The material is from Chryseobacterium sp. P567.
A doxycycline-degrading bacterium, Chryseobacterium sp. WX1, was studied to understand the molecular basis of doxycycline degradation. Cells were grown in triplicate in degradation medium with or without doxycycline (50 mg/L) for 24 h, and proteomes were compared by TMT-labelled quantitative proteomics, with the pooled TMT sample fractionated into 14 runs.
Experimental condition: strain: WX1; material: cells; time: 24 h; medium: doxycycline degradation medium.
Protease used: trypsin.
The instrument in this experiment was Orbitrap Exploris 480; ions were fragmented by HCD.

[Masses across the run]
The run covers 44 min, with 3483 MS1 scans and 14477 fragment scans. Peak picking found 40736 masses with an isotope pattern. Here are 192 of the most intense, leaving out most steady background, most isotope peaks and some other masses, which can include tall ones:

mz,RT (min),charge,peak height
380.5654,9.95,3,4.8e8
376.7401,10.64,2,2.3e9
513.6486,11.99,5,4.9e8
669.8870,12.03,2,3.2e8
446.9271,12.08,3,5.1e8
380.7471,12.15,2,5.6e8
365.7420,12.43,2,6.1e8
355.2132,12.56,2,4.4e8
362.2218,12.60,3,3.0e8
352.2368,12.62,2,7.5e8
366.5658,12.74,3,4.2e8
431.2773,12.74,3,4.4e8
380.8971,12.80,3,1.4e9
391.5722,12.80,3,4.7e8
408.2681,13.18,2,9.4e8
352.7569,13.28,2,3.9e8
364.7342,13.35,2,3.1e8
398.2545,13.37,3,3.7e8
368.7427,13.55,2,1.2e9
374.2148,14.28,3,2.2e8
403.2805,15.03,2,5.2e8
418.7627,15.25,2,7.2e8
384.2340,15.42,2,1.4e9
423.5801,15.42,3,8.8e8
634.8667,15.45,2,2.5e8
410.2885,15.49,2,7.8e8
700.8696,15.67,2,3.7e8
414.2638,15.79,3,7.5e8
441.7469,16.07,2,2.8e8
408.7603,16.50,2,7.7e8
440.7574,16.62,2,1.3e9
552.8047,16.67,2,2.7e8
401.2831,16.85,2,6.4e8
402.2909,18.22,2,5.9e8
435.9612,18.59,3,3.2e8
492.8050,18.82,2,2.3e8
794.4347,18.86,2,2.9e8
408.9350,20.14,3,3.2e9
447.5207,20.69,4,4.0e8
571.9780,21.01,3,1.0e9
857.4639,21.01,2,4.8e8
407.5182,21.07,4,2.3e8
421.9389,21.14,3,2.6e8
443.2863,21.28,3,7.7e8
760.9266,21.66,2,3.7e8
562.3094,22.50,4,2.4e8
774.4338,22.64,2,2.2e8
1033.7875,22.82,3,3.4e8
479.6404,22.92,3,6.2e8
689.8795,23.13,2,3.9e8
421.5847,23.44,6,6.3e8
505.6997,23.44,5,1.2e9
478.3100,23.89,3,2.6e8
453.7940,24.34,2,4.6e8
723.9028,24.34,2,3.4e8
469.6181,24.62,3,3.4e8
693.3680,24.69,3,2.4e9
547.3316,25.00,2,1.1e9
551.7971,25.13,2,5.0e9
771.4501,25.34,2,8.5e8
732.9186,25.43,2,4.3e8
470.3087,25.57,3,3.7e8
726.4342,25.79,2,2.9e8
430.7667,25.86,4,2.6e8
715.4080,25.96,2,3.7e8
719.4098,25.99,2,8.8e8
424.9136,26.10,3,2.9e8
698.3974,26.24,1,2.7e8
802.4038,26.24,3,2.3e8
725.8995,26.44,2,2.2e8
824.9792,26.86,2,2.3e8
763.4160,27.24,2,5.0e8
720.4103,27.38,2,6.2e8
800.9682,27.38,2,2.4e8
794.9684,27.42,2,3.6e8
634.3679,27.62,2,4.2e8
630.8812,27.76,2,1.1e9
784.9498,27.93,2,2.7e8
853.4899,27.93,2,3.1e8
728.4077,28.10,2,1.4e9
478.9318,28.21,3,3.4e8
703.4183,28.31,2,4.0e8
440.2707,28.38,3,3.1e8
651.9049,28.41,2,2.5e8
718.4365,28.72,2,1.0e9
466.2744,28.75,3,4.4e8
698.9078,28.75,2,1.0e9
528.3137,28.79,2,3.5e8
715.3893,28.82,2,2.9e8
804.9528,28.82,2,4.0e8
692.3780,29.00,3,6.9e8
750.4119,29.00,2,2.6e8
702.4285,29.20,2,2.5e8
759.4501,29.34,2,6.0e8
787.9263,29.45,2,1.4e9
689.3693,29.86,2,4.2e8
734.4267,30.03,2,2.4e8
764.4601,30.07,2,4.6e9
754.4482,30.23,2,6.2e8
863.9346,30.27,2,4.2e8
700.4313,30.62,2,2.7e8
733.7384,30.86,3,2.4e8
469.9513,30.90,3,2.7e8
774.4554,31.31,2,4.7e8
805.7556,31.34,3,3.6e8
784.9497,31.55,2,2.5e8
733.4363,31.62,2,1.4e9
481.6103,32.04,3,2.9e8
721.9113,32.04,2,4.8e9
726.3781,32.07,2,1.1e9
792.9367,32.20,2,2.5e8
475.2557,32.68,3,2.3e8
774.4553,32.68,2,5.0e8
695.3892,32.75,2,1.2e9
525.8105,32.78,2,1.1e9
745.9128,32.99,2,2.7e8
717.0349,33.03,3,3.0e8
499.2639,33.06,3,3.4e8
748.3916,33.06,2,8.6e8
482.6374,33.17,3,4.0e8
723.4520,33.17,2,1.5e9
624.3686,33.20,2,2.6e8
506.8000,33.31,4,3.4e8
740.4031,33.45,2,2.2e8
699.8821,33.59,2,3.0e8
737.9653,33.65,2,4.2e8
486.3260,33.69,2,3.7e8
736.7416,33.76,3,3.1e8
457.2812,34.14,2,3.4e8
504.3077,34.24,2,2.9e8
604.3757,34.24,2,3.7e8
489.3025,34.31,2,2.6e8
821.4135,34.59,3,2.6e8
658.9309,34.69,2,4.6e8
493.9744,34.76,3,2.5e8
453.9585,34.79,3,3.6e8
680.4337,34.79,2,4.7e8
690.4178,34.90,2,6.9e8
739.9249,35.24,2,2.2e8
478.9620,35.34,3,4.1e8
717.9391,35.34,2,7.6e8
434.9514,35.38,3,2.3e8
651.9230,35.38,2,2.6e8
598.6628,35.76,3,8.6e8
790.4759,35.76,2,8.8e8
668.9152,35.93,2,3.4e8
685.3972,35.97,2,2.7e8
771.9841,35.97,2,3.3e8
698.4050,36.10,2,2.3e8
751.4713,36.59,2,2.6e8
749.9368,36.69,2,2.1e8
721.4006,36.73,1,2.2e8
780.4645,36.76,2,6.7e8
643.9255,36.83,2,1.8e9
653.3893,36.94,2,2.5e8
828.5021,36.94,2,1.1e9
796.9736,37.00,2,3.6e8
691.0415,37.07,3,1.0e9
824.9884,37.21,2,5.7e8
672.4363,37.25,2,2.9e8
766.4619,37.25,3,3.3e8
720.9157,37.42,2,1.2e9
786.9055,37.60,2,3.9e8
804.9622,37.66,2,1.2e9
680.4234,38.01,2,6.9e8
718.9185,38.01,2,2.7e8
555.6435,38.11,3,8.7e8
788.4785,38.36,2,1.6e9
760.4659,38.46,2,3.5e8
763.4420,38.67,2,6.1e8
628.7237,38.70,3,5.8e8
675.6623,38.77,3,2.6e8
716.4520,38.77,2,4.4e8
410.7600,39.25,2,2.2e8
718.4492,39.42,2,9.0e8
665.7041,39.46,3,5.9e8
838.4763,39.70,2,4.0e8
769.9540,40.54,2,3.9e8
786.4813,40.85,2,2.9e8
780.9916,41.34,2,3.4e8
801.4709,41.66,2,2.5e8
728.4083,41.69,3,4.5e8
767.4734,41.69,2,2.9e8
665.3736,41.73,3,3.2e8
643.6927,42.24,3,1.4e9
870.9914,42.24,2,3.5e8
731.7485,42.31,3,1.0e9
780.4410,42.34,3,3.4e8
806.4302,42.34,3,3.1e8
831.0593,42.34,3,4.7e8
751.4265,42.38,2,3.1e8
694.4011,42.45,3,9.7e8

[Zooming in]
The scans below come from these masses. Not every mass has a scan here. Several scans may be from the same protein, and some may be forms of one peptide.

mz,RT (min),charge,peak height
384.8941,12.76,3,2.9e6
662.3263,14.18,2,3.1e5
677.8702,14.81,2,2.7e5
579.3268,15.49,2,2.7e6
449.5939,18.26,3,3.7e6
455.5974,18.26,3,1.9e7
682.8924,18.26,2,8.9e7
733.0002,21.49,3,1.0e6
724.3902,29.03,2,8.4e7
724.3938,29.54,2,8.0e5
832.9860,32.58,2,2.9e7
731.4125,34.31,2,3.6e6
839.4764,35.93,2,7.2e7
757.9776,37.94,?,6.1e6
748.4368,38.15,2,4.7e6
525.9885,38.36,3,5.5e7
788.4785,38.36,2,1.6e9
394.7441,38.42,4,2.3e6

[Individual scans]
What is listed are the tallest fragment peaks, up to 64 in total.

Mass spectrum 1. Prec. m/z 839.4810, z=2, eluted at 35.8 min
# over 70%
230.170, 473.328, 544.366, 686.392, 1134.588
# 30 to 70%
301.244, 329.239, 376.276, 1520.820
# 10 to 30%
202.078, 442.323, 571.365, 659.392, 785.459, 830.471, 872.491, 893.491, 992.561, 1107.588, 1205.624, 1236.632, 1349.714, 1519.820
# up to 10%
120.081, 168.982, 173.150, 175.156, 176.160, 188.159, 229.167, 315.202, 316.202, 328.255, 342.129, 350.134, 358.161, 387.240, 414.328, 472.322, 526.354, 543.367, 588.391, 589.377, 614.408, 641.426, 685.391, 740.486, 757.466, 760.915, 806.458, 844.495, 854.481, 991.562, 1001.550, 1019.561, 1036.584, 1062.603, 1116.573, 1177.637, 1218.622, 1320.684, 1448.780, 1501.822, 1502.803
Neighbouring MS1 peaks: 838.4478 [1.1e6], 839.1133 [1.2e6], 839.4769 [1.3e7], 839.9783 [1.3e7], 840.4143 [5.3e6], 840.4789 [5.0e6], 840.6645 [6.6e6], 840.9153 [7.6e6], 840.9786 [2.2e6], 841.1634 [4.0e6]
Possible peptides:
- (+229.16)-VLEDVSFDAPK(+229.16) [90%]
Fragment annotation:
m/z 544.366: y3
m/z 473.328: y2
m/z 1134.588: b8
m/z 686.392: b4
m/z 230.170: whole tag
m/z 329.239: b1
m/z 376.276: y1
m/z 301.244: a1
m/z 1205.624: b9
m/z 785.459: b5
m/z 893.491: y6
m/z 992.561: y7
m/z 571.365: b3
m/z 442.323: b2
m/z 1349.714: y10
m/z 872.491: b6
m/z 659.392: y4
m/z 830.471: precursor-H2O++
m/z 1107.588: y8
m/z 1236.632: y9
m/z 806.458: y5
m/z 1019.561: b7
m/z 543.367: a3
m/z 526.354: y3-H2O
m/z 1001.550: b7-H2O
m/z 757.466: a5
m/z 854.481: b6-H2O
m/z 414.328: a2
m/z 358.161: internal LED
m/z 991.562: a7
m/z 1116.573: b8-H2O
m/z 120.081: immonium F
m/z 1218.622: y9-H2O
m/z 350.134: internal SFD
m/z 1177.637: a9
m/z 844.495: a6

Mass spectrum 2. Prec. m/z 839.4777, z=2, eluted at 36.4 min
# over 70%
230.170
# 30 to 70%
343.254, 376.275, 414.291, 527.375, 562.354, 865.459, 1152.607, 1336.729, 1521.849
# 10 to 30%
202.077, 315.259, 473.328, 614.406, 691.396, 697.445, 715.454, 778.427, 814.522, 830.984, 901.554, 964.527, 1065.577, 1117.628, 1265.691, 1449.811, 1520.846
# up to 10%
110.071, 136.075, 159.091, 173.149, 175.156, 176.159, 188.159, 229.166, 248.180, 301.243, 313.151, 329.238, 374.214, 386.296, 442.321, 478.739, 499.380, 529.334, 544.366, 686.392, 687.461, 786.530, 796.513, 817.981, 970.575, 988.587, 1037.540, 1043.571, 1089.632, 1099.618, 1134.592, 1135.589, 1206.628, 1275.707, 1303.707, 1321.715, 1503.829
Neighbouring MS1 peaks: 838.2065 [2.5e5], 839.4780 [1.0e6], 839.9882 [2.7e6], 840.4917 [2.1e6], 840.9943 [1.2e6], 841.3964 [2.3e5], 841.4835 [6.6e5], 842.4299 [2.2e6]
Same precursor as scan 1. The peaks in common include scan 1's b1, b2, b4, b8, y1, y2 and y3.
Possible peptides:
- (+229.16)-VLEDVSFDAPK(+229.16) [90%]
Fragment annotation:
m/z 230.170: whole tag
m/z 376.275: y1
m/z 473.328: y2
m/z 1135.589: b8 iso1
m/z 544.366: y3
m/z 1134.592: b8
m/z 329.238: b1
m/z 686.392: b4
m/z 301.243: a1
m/z 442.321: b2

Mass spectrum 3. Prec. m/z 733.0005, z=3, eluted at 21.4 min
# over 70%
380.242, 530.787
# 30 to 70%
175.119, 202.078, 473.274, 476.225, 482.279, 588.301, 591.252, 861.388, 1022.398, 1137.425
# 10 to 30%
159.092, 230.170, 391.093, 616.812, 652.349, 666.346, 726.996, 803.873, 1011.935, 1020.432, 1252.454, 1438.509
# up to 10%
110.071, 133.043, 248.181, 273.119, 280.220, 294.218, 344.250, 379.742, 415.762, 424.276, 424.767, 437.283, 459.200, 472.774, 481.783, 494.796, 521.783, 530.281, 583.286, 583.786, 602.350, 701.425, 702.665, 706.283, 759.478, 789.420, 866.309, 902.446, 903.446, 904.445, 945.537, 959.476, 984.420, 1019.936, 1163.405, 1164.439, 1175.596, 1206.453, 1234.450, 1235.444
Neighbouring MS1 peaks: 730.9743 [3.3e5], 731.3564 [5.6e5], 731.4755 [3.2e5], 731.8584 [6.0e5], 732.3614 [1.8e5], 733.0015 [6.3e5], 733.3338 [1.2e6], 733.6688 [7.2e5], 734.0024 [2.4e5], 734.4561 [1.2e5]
Possible peptides:
- (+229.16)-K(+229.16)GDADN(+0.98)DGVC(+57.02)DDWDR [99%]
Fragment annotation:
m/z 530.787: b6++
m/z 380.242: b3++
m/z 473.274: b5++
m/z 476.225: y3
m/z 175.119: y1
m/z 588.301: b7++
m/z 1137.425: y9
m/z 1022.398: y8
m/z 591.252: y4
m/z 861.388: b12++
m/z 803.873: b11++
m/z 616.812: b8++
m/z 1252.454: y10
m/z 230.170: whole tag
m/z 666.346: b9++
m/z 159.092: immonium W
m/z 1438.509: y12
m/z 726.996: precursor-H2O+++
m/z 391.093: internal C(+57.02)DD
m/z 1011.935: b14++
m/z 866.309: y6
m/z 945.537: b5
m/z 415.762: b4++
m/z 294.218: b1++
m/z 759.478: b3
m/z 706.283: y5
m/z 133.043: immonium C(cam)
m/z 1235.444: y10-H2O iso1
m/z 1234.450: y10-H2O
m/z 459.200: y3-NH3
m/z 273.119: y2-NH3
m/z 521.783: b6-H2O++
m/z 1175.596: b7

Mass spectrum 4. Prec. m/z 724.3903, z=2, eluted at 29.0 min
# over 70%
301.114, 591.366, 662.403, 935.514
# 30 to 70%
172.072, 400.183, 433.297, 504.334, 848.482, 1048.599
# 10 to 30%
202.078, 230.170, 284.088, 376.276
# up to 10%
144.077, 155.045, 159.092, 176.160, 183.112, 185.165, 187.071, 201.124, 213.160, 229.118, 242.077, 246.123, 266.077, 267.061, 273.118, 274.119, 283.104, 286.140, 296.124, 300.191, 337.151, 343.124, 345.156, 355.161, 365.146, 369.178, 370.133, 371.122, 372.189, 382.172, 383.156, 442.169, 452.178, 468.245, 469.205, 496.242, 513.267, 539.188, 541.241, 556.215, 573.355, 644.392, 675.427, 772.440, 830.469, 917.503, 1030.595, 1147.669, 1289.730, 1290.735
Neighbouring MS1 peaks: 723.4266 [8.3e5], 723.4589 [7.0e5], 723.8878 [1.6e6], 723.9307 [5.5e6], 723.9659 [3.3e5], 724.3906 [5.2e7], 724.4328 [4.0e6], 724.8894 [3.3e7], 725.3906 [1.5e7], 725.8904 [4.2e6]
Possible peptides:
- NGEVISWASAGK(+229.16) [99%]
Fragment annotation:
m/z 301.114: b3
m/z 662.403: y5
m/z 935.514: y7
m/z 591.366: y4
m/z 172.072: b2
m/z 433.297: y2
m/z 848.482: y6
m/z 400.183: b4
m/z 1048.599: y8
m/z 504.334: y3
m/z 230.170: whole tag
m/z 376.276: y1
m/z 284.088: b3-NH3
m/z 159.092: immonium W
m/z 286.140: internal GEV
m/z 383.156: b4-NH3
m/z 382.172: b4-H2O
m/z 1147.669: y9
m/z 155.045: b2-NH3
m/z 917.503: y7-H2O
m/z 283.104: b3-H2O
m/z 274.119: internal SW
m/z 229.118: internal EV
m/z 185.165: internal VI-CO
m/z 201.124: internal IS
m/z 187.071: internal GE
m/z 144.077: a2
m/z 372.189: a4
m/z 345.156: internal SWA
m/z 213.160: internal VI
m/z 1030.595: y8-H2O
m/z 644.392: y5-H2O
m/z 246.123: internal SW-CO
m/z 513.267: b5
m/z 183.112: internal IS-H2O
m/z 573.355: y4-H2O
m/z 273.118: a3
m/z 496.242: b5-NH3
m/z 830.469: y6-H2O
m/z 300.191: internal VIS

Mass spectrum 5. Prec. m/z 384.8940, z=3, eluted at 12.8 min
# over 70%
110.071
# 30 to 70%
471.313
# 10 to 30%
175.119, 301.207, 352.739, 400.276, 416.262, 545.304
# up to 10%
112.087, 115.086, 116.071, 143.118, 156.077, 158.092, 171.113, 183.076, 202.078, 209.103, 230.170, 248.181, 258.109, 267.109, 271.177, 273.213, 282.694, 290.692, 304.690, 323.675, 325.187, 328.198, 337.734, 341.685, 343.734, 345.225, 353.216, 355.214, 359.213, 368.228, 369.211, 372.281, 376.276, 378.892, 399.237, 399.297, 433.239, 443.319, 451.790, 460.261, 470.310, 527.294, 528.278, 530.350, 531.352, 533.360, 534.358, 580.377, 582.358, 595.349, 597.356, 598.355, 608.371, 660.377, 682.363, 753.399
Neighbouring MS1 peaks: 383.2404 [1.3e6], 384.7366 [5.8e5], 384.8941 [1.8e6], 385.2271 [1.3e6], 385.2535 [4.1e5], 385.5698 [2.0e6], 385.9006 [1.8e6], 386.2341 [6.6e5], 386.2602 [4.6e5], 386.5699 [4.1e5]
Possible peptides:
- (+229.16)-AVAHEAGLR [99%]
Fragment annotation:
m/z 110.071: immonium H
m/z 471.313: b3
m/z 400.276: b2
m/z 545.304: y5
m/z 416.262: y4
m/z 175.119: y1
m/z 301.207: b1
m/z 230.170: whole tag
m/z 304.690: b4++
m/z 345.225: y3
m/z 443.319: a3
m/z 158.092: y1-NH3
m/z 372.281: a2
m/z 341.685: y6++
m/z 527.294: y5-H2O
m/z 369.211: b5++
m/z 328.198: y3-NH3
m/z 682.363: y6
m/z 143.118: internal VA-CO
m/z 271.177: y2-NH3
m/z 273.213: a1
m/z 608.371: b4
m/z 399.237: y4-NH3
m/z 753.399: y7
m/z 433.239: b7++
m/z 267.109: internal HE
m/z 112.087: immonium R-NH3
m/z 258.109: internal EAG
m/z 378.892: precursor-H2O+++
m/z 171.113: internal VA
m/z 580.377: a4
m/z 209.103: internal AH
m/z 528.278: y5-NH3

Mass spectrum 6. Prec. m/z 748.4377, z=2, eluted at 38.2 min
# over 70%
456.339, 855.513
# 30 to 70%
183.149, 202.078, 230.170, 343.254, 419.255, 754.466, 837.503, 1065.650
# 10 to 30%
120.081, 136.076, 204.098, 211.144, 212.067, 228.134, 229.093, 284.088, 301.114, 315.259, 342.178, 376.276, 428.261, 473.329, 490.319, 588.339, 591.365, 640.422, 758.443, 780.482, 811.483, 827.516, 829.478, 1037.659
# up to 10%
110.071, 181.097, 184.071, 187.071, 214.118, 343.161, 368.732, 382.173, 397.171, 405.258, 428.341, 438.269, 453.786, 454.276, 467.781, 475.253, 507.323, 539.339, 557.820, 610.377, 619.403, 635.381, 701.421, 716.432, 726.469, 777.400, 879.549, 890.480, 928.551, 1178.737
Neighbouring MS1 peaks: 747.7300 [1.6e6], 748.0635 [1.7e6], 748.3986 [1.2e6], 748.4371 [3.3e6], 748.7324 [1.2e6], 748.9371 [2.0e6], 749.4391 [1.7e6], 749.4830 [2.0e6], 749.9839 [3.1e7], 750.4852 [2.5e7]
Possible peptides:
- (+229.16)-ILPSNTPILNNA [99%]
Fragment annotation:
m/z 456.339: b2
m/z 855.513: b6
m/z 230.170: whole tag
m/z 754.466: b5
m/z 343.254: b1
m/z 837.503: b6-H2O
m/z 1065.650: b8
m/z 827.516: a6
m/z 640.422: b4
m/z 342.178: internal LNN
m/z 204.098: y2
m/z 301.114: y3-NH3
m/z 1037.659: a8
m/z 315.259: a1
m/z 1178.737: b9
m/z 187.071: y2-NH3
m/z 726.469: a5
m/z 428.341: a2
m/z 438.269: internal PILN

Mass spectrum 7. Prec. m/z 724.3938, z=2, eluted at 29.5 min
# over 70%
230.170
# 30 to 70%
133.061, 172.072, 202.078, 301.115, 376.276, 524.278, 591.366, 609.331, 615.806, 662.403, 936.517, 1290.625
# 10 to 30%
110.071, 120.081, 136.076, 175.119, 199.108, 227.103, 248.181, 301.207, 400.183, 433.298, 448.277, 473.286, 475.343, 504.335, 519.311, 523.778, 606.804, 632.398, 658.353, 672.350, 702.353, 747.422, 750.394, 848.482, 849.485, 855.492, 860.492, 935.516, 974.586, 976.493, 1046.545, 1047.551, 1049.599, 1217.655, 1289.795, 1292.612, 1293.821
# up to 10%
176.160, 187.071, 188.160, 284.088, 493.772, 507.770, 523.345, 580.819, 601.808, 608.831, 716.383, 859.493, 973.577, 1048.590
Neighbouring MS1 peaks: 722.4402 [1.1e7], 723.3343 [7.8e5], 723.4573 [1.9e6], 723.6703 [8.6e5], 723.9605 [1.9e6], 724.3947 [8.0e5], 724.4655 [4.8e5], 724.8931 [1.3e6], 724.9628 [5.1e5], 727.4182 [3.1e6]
The same precursor as scan 4. Recurring here: that scan's y1, y2, y3, y4, y5, y6, y7 and y8.
Possible peptides:
- NGEVISWASAGK(+229.16) [99%]
Fragment annotation:
m/z 230.170: whole tag
m/z 376.276: y1
m/z 301.115: b3
m/z 662.403: y5
m/z 591.366: y4
m/z 172.072: b2
m/z 433.298: y2
m/z 935.516: y7
m/z 400.183: b4
m/z 504.335: y3
m/z 848.482: y6
m/z 284.088: b3-NH3
m/z 1048.590: y8

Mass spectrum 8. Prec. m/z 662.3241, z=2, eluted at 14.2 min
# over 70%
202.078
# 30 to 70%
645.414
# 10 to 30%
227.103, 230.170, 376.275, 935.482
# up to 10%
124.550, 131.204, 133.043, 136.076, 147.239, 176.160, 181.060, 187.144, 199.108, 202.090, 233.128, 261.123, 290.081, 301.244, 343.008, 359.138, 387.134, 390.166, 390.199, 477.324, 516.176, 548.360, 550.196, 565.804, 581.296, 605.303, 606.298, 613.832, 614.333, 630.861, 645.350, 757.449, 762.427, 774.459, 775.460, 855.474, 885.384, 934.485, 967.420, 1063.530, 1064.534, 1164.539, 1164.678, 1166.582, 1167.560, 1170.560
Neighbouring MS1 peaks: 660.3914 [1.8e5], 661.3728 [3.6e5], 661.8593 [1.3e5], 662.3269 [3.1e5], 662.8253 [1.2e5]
Possible peptides:
- YPEC(+57.02)EPATK(+229.16) [99%]
Fragment annotation:
m/z 645.414: y4
m/z 230.170: whole tag
m/z 376.275: y1
m/z 233.128: a2
m/z 477.324: y2
m/z 136.076: immonium Y
m/z 387.134: internal PEC(+57.02)
m/z 516.176: internal PEC(+57.02)E
m/z 934.485: y6
m/z 261.123: b2
m/z 390.166: b3
m/z 774.459: y5
m/z 548.360: y3
m/z 550.196: b4
m/z 1063.530: y7
m/z 133.043: immonium C(cam)

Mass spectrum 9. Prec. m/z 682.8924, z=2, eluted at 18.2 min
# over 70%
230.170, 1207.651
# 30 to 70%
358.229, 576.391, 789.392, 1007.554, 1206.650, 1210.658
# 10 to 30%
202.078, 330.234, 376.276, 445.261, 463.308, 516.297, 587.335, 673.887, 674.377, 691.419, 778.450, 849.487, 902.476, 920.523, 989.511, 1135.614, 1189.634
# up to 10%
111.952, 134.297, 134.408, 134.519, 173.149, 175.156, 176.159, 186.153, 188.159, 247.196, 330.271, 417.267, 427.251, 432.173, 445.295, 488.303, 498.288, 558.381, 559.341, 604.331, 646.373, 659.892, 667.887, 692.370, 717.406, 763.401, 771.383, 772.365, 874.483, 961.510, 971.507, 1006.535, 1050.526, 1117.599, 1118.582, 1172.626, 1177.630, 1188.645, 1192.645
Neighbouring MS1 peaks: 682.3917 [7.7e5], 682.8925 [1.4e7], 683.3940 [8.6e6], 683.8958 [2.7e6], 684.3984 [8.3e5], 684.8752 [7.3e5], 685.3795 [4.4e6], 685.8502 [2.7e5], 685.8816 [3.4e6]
Possible peptides:
- (+229.16)-QSAASDLSK(+229.16) [99%]
Fragment annotation:
m/z 230.170: whole tag
m/z 789.392: b6
m/z 576.391: y3
m/z 1007.554: y8
m/z 358.229: b1
m/z 849.487: y6
m/z 516.297: b3
m/z 463.308: y2
m/z 778.450: y5
m/z 587.335: b4
m/z 330.234: a1
m/z 445.261: b2
m/z 673.887: precursor-H2O++
m/z 376.276: y1
m/z 902.476: b7
m/z 920.523: y7
m/z 989.511: b8
m/z 691.419: y4
m/z 488.303: a3
m/z 417.267: a2
m/z 559.341: a4
m/z 772.365: b6-NH3
m/z 498.288: b3-H2O
m/z 874.483: a7
m/z 961.510: a8
m/z 971.507: b8-H2O
m/z 427.251: b2-H2O
m/z 771.383: b6-H2O
m/z 558.381: y3-H2O
m/z 445.295: y2-H2O

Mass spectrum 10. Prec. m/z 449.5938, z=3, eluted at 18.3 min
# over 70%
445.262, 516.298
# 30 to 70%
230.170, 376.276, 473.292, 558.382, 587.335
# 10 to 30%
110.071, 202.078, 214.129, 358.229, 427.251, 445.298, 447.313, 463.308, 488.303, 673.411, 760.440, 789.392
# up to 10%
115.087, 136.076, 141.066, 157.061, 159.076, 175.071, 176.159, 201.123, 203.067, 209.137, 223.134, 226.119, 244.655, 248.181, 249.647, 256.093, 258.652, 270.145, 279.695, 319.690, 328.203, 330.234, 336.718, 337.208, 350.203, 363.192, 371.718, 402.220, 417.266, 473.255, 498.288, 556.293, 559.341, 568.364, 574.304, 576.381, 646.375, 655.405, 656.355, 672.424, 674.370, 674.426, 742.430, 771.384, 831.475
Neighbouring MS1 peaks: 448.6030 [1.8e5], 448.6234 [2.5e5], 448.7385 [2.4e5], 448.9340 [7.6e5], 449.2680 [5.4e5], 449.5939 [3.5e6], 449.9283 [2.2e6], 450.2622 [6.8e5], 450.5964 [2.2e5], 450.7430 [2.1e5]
Possible peptides:
- (+229.16)-QSAASDLS(-18.01)K(+229.16) [45%]
Fragment annotation:
m/z 516.298: b3
m/z 445.262: b2
m/z 587.335: b4
m/z 558.382: y3
m/z 376.276: y1
m/z 230.170: whole tag
m/z 673.411: y4
m/z 760.440: y5
m/z 358.229: b1
m/z 488.303: a3
m/z 427.251: b2-H2O
m/z 789.392: b6
m/z 445.298: y2
m/z 559.341: a4
m/z 771.384: b6-H2O
m/z 337.208: y4++
m/z 674.370: b5
m/z 498.288: b3-H2O
m/z 742.430: y5-H2O
m/z 328.203: y4-H2O++
m/z 656.355: b5-H2O
m/z 646.375: a5
m/z 371.718: y5-H2O++
m/z 831.475: y6
m/z 279.695: y3++
m/z 417.266: a2
m/z 330.234: a1
m/z 655.405: y4-H2O
m/z 203.067: internal SD
m/z 175.071: internal SD-CO
m/z 159.076: internal SA
m/z 141.066: internal SA-H2O

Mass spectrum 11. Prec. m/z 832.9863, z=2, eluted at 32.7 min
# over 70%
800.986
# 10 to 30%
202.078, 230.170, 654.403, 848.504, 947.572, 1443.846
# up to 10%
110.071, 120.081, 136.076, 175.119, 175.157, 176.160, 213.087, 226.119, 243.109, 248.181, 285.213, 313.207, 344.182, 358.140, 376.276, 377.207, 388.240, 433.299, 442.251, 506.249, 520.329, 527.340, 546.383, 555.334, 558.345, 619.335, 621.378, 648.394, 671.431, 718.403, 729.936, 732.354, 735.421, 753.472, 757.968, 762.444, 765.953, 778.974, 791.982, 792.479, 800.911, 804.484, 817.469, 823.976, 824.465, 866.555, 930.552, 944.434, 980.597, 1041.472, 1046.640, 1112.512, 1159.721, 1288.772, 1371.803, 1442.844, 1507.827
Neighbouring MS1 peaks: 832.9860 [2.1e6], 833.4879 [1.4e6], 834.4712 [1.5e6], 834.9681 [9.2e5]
Possible peptides:
- (+229.16)-M(+15.99)ELVVLNTSGK(+229.16) [99%]
Fragment annotation:
m/z 800.986: precursor-CH4SO++
m/z 230.170: whole tag
m/z 848.504: y6
m/z 654.403: b4-CH4SO
m/z 947.572: y7
m/z 735.421: y5
m/z 753.472: b5-CH4SO
m/z 555.334: b3-CH4SO
m/z 376.276: y1
m/z 1046.640: y8
m/z 442.251: b2-CH4SO
m/z 621.378: y4
m/z 433.299: y2
m/z 619.335: b3
m/z 718.403: b4
m/z 520.329: y3
m/z 866.555: b6-CH4SO
m/z 1288.772: y10
m/z 1159.721: y9
m/z 980.597: b7-CH4SO
m/z 824.465: precursor-NH3++
m/z 930.552: b6
m/z 506.249: b2
m/z 817.469: b5
m/z 377.207: b1
m/z 823.976: precursor-H2O++

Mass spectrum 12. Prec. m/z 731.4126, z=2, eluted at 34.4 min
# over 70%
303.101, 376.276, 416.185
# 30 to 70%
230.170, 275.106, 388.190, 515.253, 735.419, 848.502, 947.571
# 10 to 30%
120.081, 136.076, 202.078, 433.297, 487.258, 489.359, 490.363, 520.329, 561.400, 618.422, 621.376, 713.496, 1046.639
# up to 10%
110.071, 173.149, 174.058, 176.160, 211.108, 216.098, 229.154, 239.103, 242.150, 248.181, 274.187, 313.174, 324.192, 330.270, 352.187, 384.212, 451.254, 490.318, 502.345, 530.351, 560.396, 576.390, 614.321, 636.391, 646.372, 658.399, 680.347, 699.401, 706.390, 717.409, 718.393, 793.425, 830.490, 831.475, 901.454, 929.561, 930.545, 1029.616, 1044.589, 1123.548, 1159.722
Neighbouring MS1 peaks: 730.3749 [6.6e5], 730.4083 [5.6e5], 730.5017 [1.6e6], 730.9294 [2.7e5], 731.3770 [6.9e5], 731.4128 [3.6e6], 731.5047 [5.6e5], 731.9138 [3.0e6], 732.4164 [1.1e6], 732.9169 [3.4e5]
Relative to scan 11, this peptide measures about 203.15 Da lighter. Shared peaks include scan 11's y2, y3, y4, y5, y6, y7, y8 and y9. Moved by the same mass: scan 11's b1 to 174.058, b2 to 303.101, b3 to 416.185, b4 to 515.253, b5 to 614.321.
Possible peptides:
- (+42.01)-MELVVLNTSGK(+229.16) [99%]
Fragment annotation:
m/z 303.101: b2
m/z 416.185: b3
m/z 376.276: y1
m/z 848.502: y6
m/z 230.170: whole tag
m/z 388.190: a3
m/z 947.571: y7
m/z 735.419: y5
m/z 515.253: b4
m/z 275.106: a2
m/z 520.329: y3
m/z 1046.639: y8
m/z 621.376: y4
m/z 433.297: y2
m/z 487.258: a4
m/z 718.393: y5-NH3
m/z 831.475: y6-NH3
m/z 930.545: y7-NH3
m/z 614.321: b5
m/z 174.058: b1
m/z 216.098: internal NT
m/z 717.409: y5-H2O
m/z 1159.722: y9
m/z 1029.616: y8-NH3
m/z 830.490: y6-H2O
m/z 929.561: y7-H2O

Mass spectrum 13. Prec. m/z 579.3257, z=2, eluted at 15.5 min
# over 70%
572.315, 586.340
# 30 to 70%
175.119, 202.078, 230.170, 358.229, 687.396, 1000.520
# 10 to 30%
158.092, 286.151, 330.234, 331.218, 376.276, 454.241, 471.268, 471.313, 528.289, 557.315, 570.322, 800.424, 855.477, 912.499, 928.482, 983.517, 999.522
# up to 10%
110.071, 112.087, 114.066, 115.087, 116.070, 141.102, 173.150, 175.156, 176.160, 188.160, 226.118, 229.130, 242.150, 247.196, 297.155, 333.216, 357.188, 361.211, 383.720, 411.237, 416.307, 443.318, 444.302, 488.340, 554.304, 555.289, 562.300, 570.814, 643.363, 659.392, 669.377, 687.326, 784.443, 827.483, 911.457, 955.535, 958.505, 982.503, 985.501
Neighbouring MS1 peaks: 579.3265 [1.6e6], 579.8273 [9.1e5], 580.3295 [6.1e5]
Possible peptides:
- (+229.16)-QLDTPAGAR [99%]
Fragment annotation:
m/z 586.340: b3
m/z 572.315: y6
m/z 230.170: whole tag
m/z 175.119: y1
m/z 358.229: b1
m/z 800.424: y8
m/z 158.092: y1-NH3
m/z 471.268: y5
m/z 912.499: b7
m/z 330.234: a1
m/z 286.151: y3-NH3
m/z 471.313: b2
m/z 855.477: b6
m/z 454.241: y5-NH3
m/z 570.322: precursor-H2O++
m/z 112.087: immonium R-NH3
m/z 570.814: precursor-NH3++
m/z 226.118: internal PAG
m/z 555.289: y6-NH3
m/z 229.130: y2-NH3
m/z 827.483: a6
m/z 443.318: a2
m/z 669.377: b4-H2O
m/z 554.304: y6-H2O
m/z 297.155: internal PAGA
m/z 784.443: b5
m/z 357.188: y4-NH3

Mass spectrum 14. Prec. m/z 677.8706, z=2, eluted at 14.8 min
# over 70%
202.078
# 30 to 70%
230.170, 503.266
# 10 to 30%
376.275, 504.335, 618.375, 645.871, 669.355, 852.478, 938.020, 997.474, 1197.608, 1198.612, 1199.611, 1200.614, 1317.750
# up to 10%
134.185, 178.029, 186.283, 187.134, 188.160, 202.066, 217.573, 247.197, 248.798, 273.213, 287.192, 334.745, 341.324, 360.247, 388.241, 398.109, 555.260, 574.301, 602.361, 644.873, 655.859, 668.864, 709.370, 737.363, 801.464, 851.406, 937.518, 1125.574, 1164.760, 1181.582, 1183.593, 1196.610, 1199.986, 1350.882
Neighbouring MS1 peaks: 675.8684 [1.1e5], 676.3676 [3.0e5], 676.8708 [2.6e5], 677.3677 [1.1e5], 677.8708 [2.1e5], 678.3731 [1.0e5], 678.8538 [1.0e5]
Possible peptides:
- (+229.16)-ASDAYNQK(+229.16) [45%]
- (+229.16)-GTDAYNQK(+229.16) [35%]
Fragment annotation, taking the likeliest candidate:
m/z 230.170: whole tag
m/z 503.266: b3
m/z 852.478: y5
m/z 376.275: y1
m/z 504.335: y2
m/z 669.355: precursor-NH3++
m/z 618.375: y3
m/z 851.406: b6
m/z 737.363: b5
m/z 574.301: b4
m/z 668.864: precursor-H2O++
m/z 709.370: a5
m/z 360.247: a2
m/z 273.213: a1
m/z 388.241: b2

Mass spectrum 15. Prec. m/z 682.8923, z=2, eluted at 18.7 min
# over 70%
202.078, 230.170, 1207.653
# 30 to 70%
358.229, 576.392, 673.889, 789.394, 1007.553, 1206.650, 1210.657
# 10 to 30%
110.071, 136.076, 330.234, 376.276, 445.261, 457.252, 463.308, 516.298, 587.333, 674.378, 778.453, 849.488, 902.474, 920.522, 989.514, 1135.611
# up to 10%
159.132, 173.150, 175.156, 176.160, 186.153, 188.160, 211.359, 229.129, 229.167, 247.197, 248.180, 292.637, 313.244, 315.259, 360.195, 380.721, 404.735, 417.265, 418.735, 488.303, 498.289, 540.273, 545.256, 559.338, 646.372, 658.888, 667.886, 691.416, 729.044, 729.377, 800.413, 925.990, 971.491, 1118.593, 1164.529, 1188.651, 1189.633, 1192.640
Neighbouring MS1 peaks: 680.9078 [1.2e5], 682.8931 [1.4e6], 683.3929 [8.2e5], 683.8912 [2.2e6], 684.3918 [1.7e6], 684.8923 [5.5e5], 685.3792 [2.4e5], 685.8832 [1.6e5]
Same precursor as scan 9. The peaks in common include scan 9's y1, y2, y3, y4, y5, y6, y7 and y8.
Possible peptides:
- (+229.16)-QSAASDLSK(+229.16) [99%]
Fragment annotation:
m/z 230.170: whole tag
m/z 789.394: b6
m/z 576.392: y3
m/z 1007.553: y8
m/z 358.229: b1
m/z 673.889: precursor-H2O++
m/z 330.234: a1
m/z 376.276: y1
m/z 463.308: y2
m/z 778.453: y5
m/z 516.298: b3
m/z 849.488: y6
m/z 445.261: b2
m/z 587.333: b4
m/z 902.474: b7
m/z 920.522: y7
m/z 989.514: b8
m/z 691.416: y4
m/z 488.303: a3
m/z 417.265: a2
m/z 559.338: a4
m/z 498.289: b3-H2O
m/z 971.491: b8-H2O
m/z 380.721: y5-H2O++

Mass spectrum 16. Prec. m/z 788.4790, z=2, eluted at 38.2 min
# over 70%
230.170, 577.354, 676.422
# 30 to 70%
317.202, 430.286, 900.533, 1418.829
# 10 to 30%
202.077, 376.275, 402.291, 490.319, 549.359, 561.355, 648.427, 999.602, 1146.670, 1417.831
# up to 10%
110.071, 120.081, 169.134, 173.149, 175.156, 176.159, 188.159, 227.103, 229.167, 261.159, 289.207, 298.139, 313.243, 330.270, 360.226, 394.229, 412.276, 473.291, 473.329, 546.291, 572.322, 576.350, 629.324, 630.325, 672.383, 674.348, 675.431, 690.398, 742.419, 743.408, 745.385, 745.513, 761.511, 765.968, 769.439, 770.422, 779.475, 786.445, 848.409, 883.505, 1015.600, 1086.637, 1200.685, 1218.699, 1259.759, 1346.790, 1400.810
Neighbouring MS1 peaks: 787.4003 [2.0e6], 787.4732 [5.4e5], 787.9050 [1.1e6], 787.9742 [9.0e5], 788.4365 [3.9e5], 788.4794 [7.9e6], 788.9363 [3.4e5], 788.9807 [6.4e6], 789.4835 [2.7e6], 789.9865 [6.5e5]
Possible peptides:
- (+229.16)-SLFVLPEANK(+229.16) [99%]
Fragment annotation:
m/z 676.422: b4
m/z 577.354: b3
m/z 230.170: whole tag
m/z 900.533: y6
m/z 430.286: b2
m/z 317.202: b1
m/z 561.355: y3
m/z 376.275: y1
m/z 999.602: y7
m/z 1146.670: y8
m/z 549.359: a3
m/z 648.427: a4
m/z 490.319: y2
m/z 402.291: a2
m/z 1015.600: b7
m/z 289.207: a1
m/z 1259.759: y9
m/z 690.398: y4
m/z 779.475: precursor-H2O++
m/z 770.422: y5-NH3
m/z 1086.637: b8
m/z 412.276: b2-H2O
m/z 473.291: y2-NH3
m/z 261.159: internal LF
m/z 120.081: immonium F
m/z 769.439: y5-H2O
m/z 227.103: internal PE
m/z 1200.685: b9
m/z 394.229: y5++
m/z 672.383: y4-H2O
m/z 298.139: internal PEA
m/z 360.226: internal LFV
m/z 883.505: y6-NH3

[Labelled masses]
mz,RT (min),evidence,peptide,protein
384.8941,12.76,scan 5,(+229.16)-AVAHEAGLR,rpsK
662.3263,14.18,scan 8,YPEC(+57.02)EPATK(+229.16),OmpA family protein (A0A411DK60)
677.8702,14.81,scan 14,(+229.16)-ASDAYNQK(+229.16) (only a guess),-
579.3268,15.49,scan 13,(+229.16)-QLDTPAGAR,OmpA family protein (A0A411DK60)
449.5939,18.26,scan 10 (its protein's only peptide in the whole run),(+229.16)-QSAASDLS(-18.01)K(+229.16) (only a guess),"a variant or close relative of SPOR domain-containing protein (A0A1Z3W6K3), if the peptide is right (rests on one peptide)"
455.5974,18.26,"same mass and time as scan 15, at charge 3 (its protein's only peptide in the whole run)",(+229.16)-QSAASDLSK(+229.16),a variant or close relative of SPOR domain-containing protein (A0A1Z3W6K3) (rests on one peptide)
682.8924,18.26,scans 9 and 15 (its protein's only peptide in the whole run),(+229.16)-QSAASDLSK(+229.16),a variant or close relative of SPOR domain-containing protein (A0A1Z3W6K3) (rests on one peptide)
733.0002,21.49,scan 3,(+229.16)-K(+229.16)GDADN(+0.98)DGVC(+57.02)DDWDR,OmpA family protein (A0A411DK60)
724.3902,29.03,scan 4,NGEVISWASAGK(+229.16),rpsK
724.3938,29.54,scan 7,NGEVISWASAGK(+229.16),rpsK
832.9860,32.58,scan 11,(+229.16)-M(+15.99)ELVVLNTSGK(+229.16),rplD
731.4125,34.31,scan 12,(+42.01)-MELVVLNTSGK(+229.16),rplD
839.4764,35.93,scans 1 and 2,(+229.16)-VLEDVSFDAPK(+229.16),rplD
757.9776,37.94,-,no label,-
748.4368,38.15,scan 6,(+229.16)-ILPSNTPILNNA,OmpA family protein (A0A411DK60)
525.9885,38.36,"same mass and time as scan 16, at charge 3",(+229.16)-SLFVLPEANK(+229.16),rplD
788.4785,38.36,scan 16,(+229.16)-SLFVLPEANK(+229.16),rplD
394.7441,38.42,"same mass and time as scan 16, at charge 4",(+229.16)-SLFVLPEANK(+229.16),rplD

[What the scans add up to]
- Scans 1, 2, 11, 12 and 16: 3 peptides of Large ribosomal subunit protein uL4 (rplD, A0A411DNH6, Chryseobacterium indologenes). These scans cover residues 1-11, 125-135 and 153-162 of its 209 residues.
- Scans 3, 6, 8 and 13: 4 peptides of OmpA family protein (EU348_05925, A0A411DK60, Chryseobacterium indologenes). These scans cover residues 296-319, 380-391 and 454-462 of its 479 residues.
- Scans 4, 5 and 7: 2 peptides of Small ribosomal subunit protein uS11 (rpsK, A0A1Z3W7K0, Chryseobacterium indologenes). These scans cover residues 38-49 and 72-80 of its 129 residues.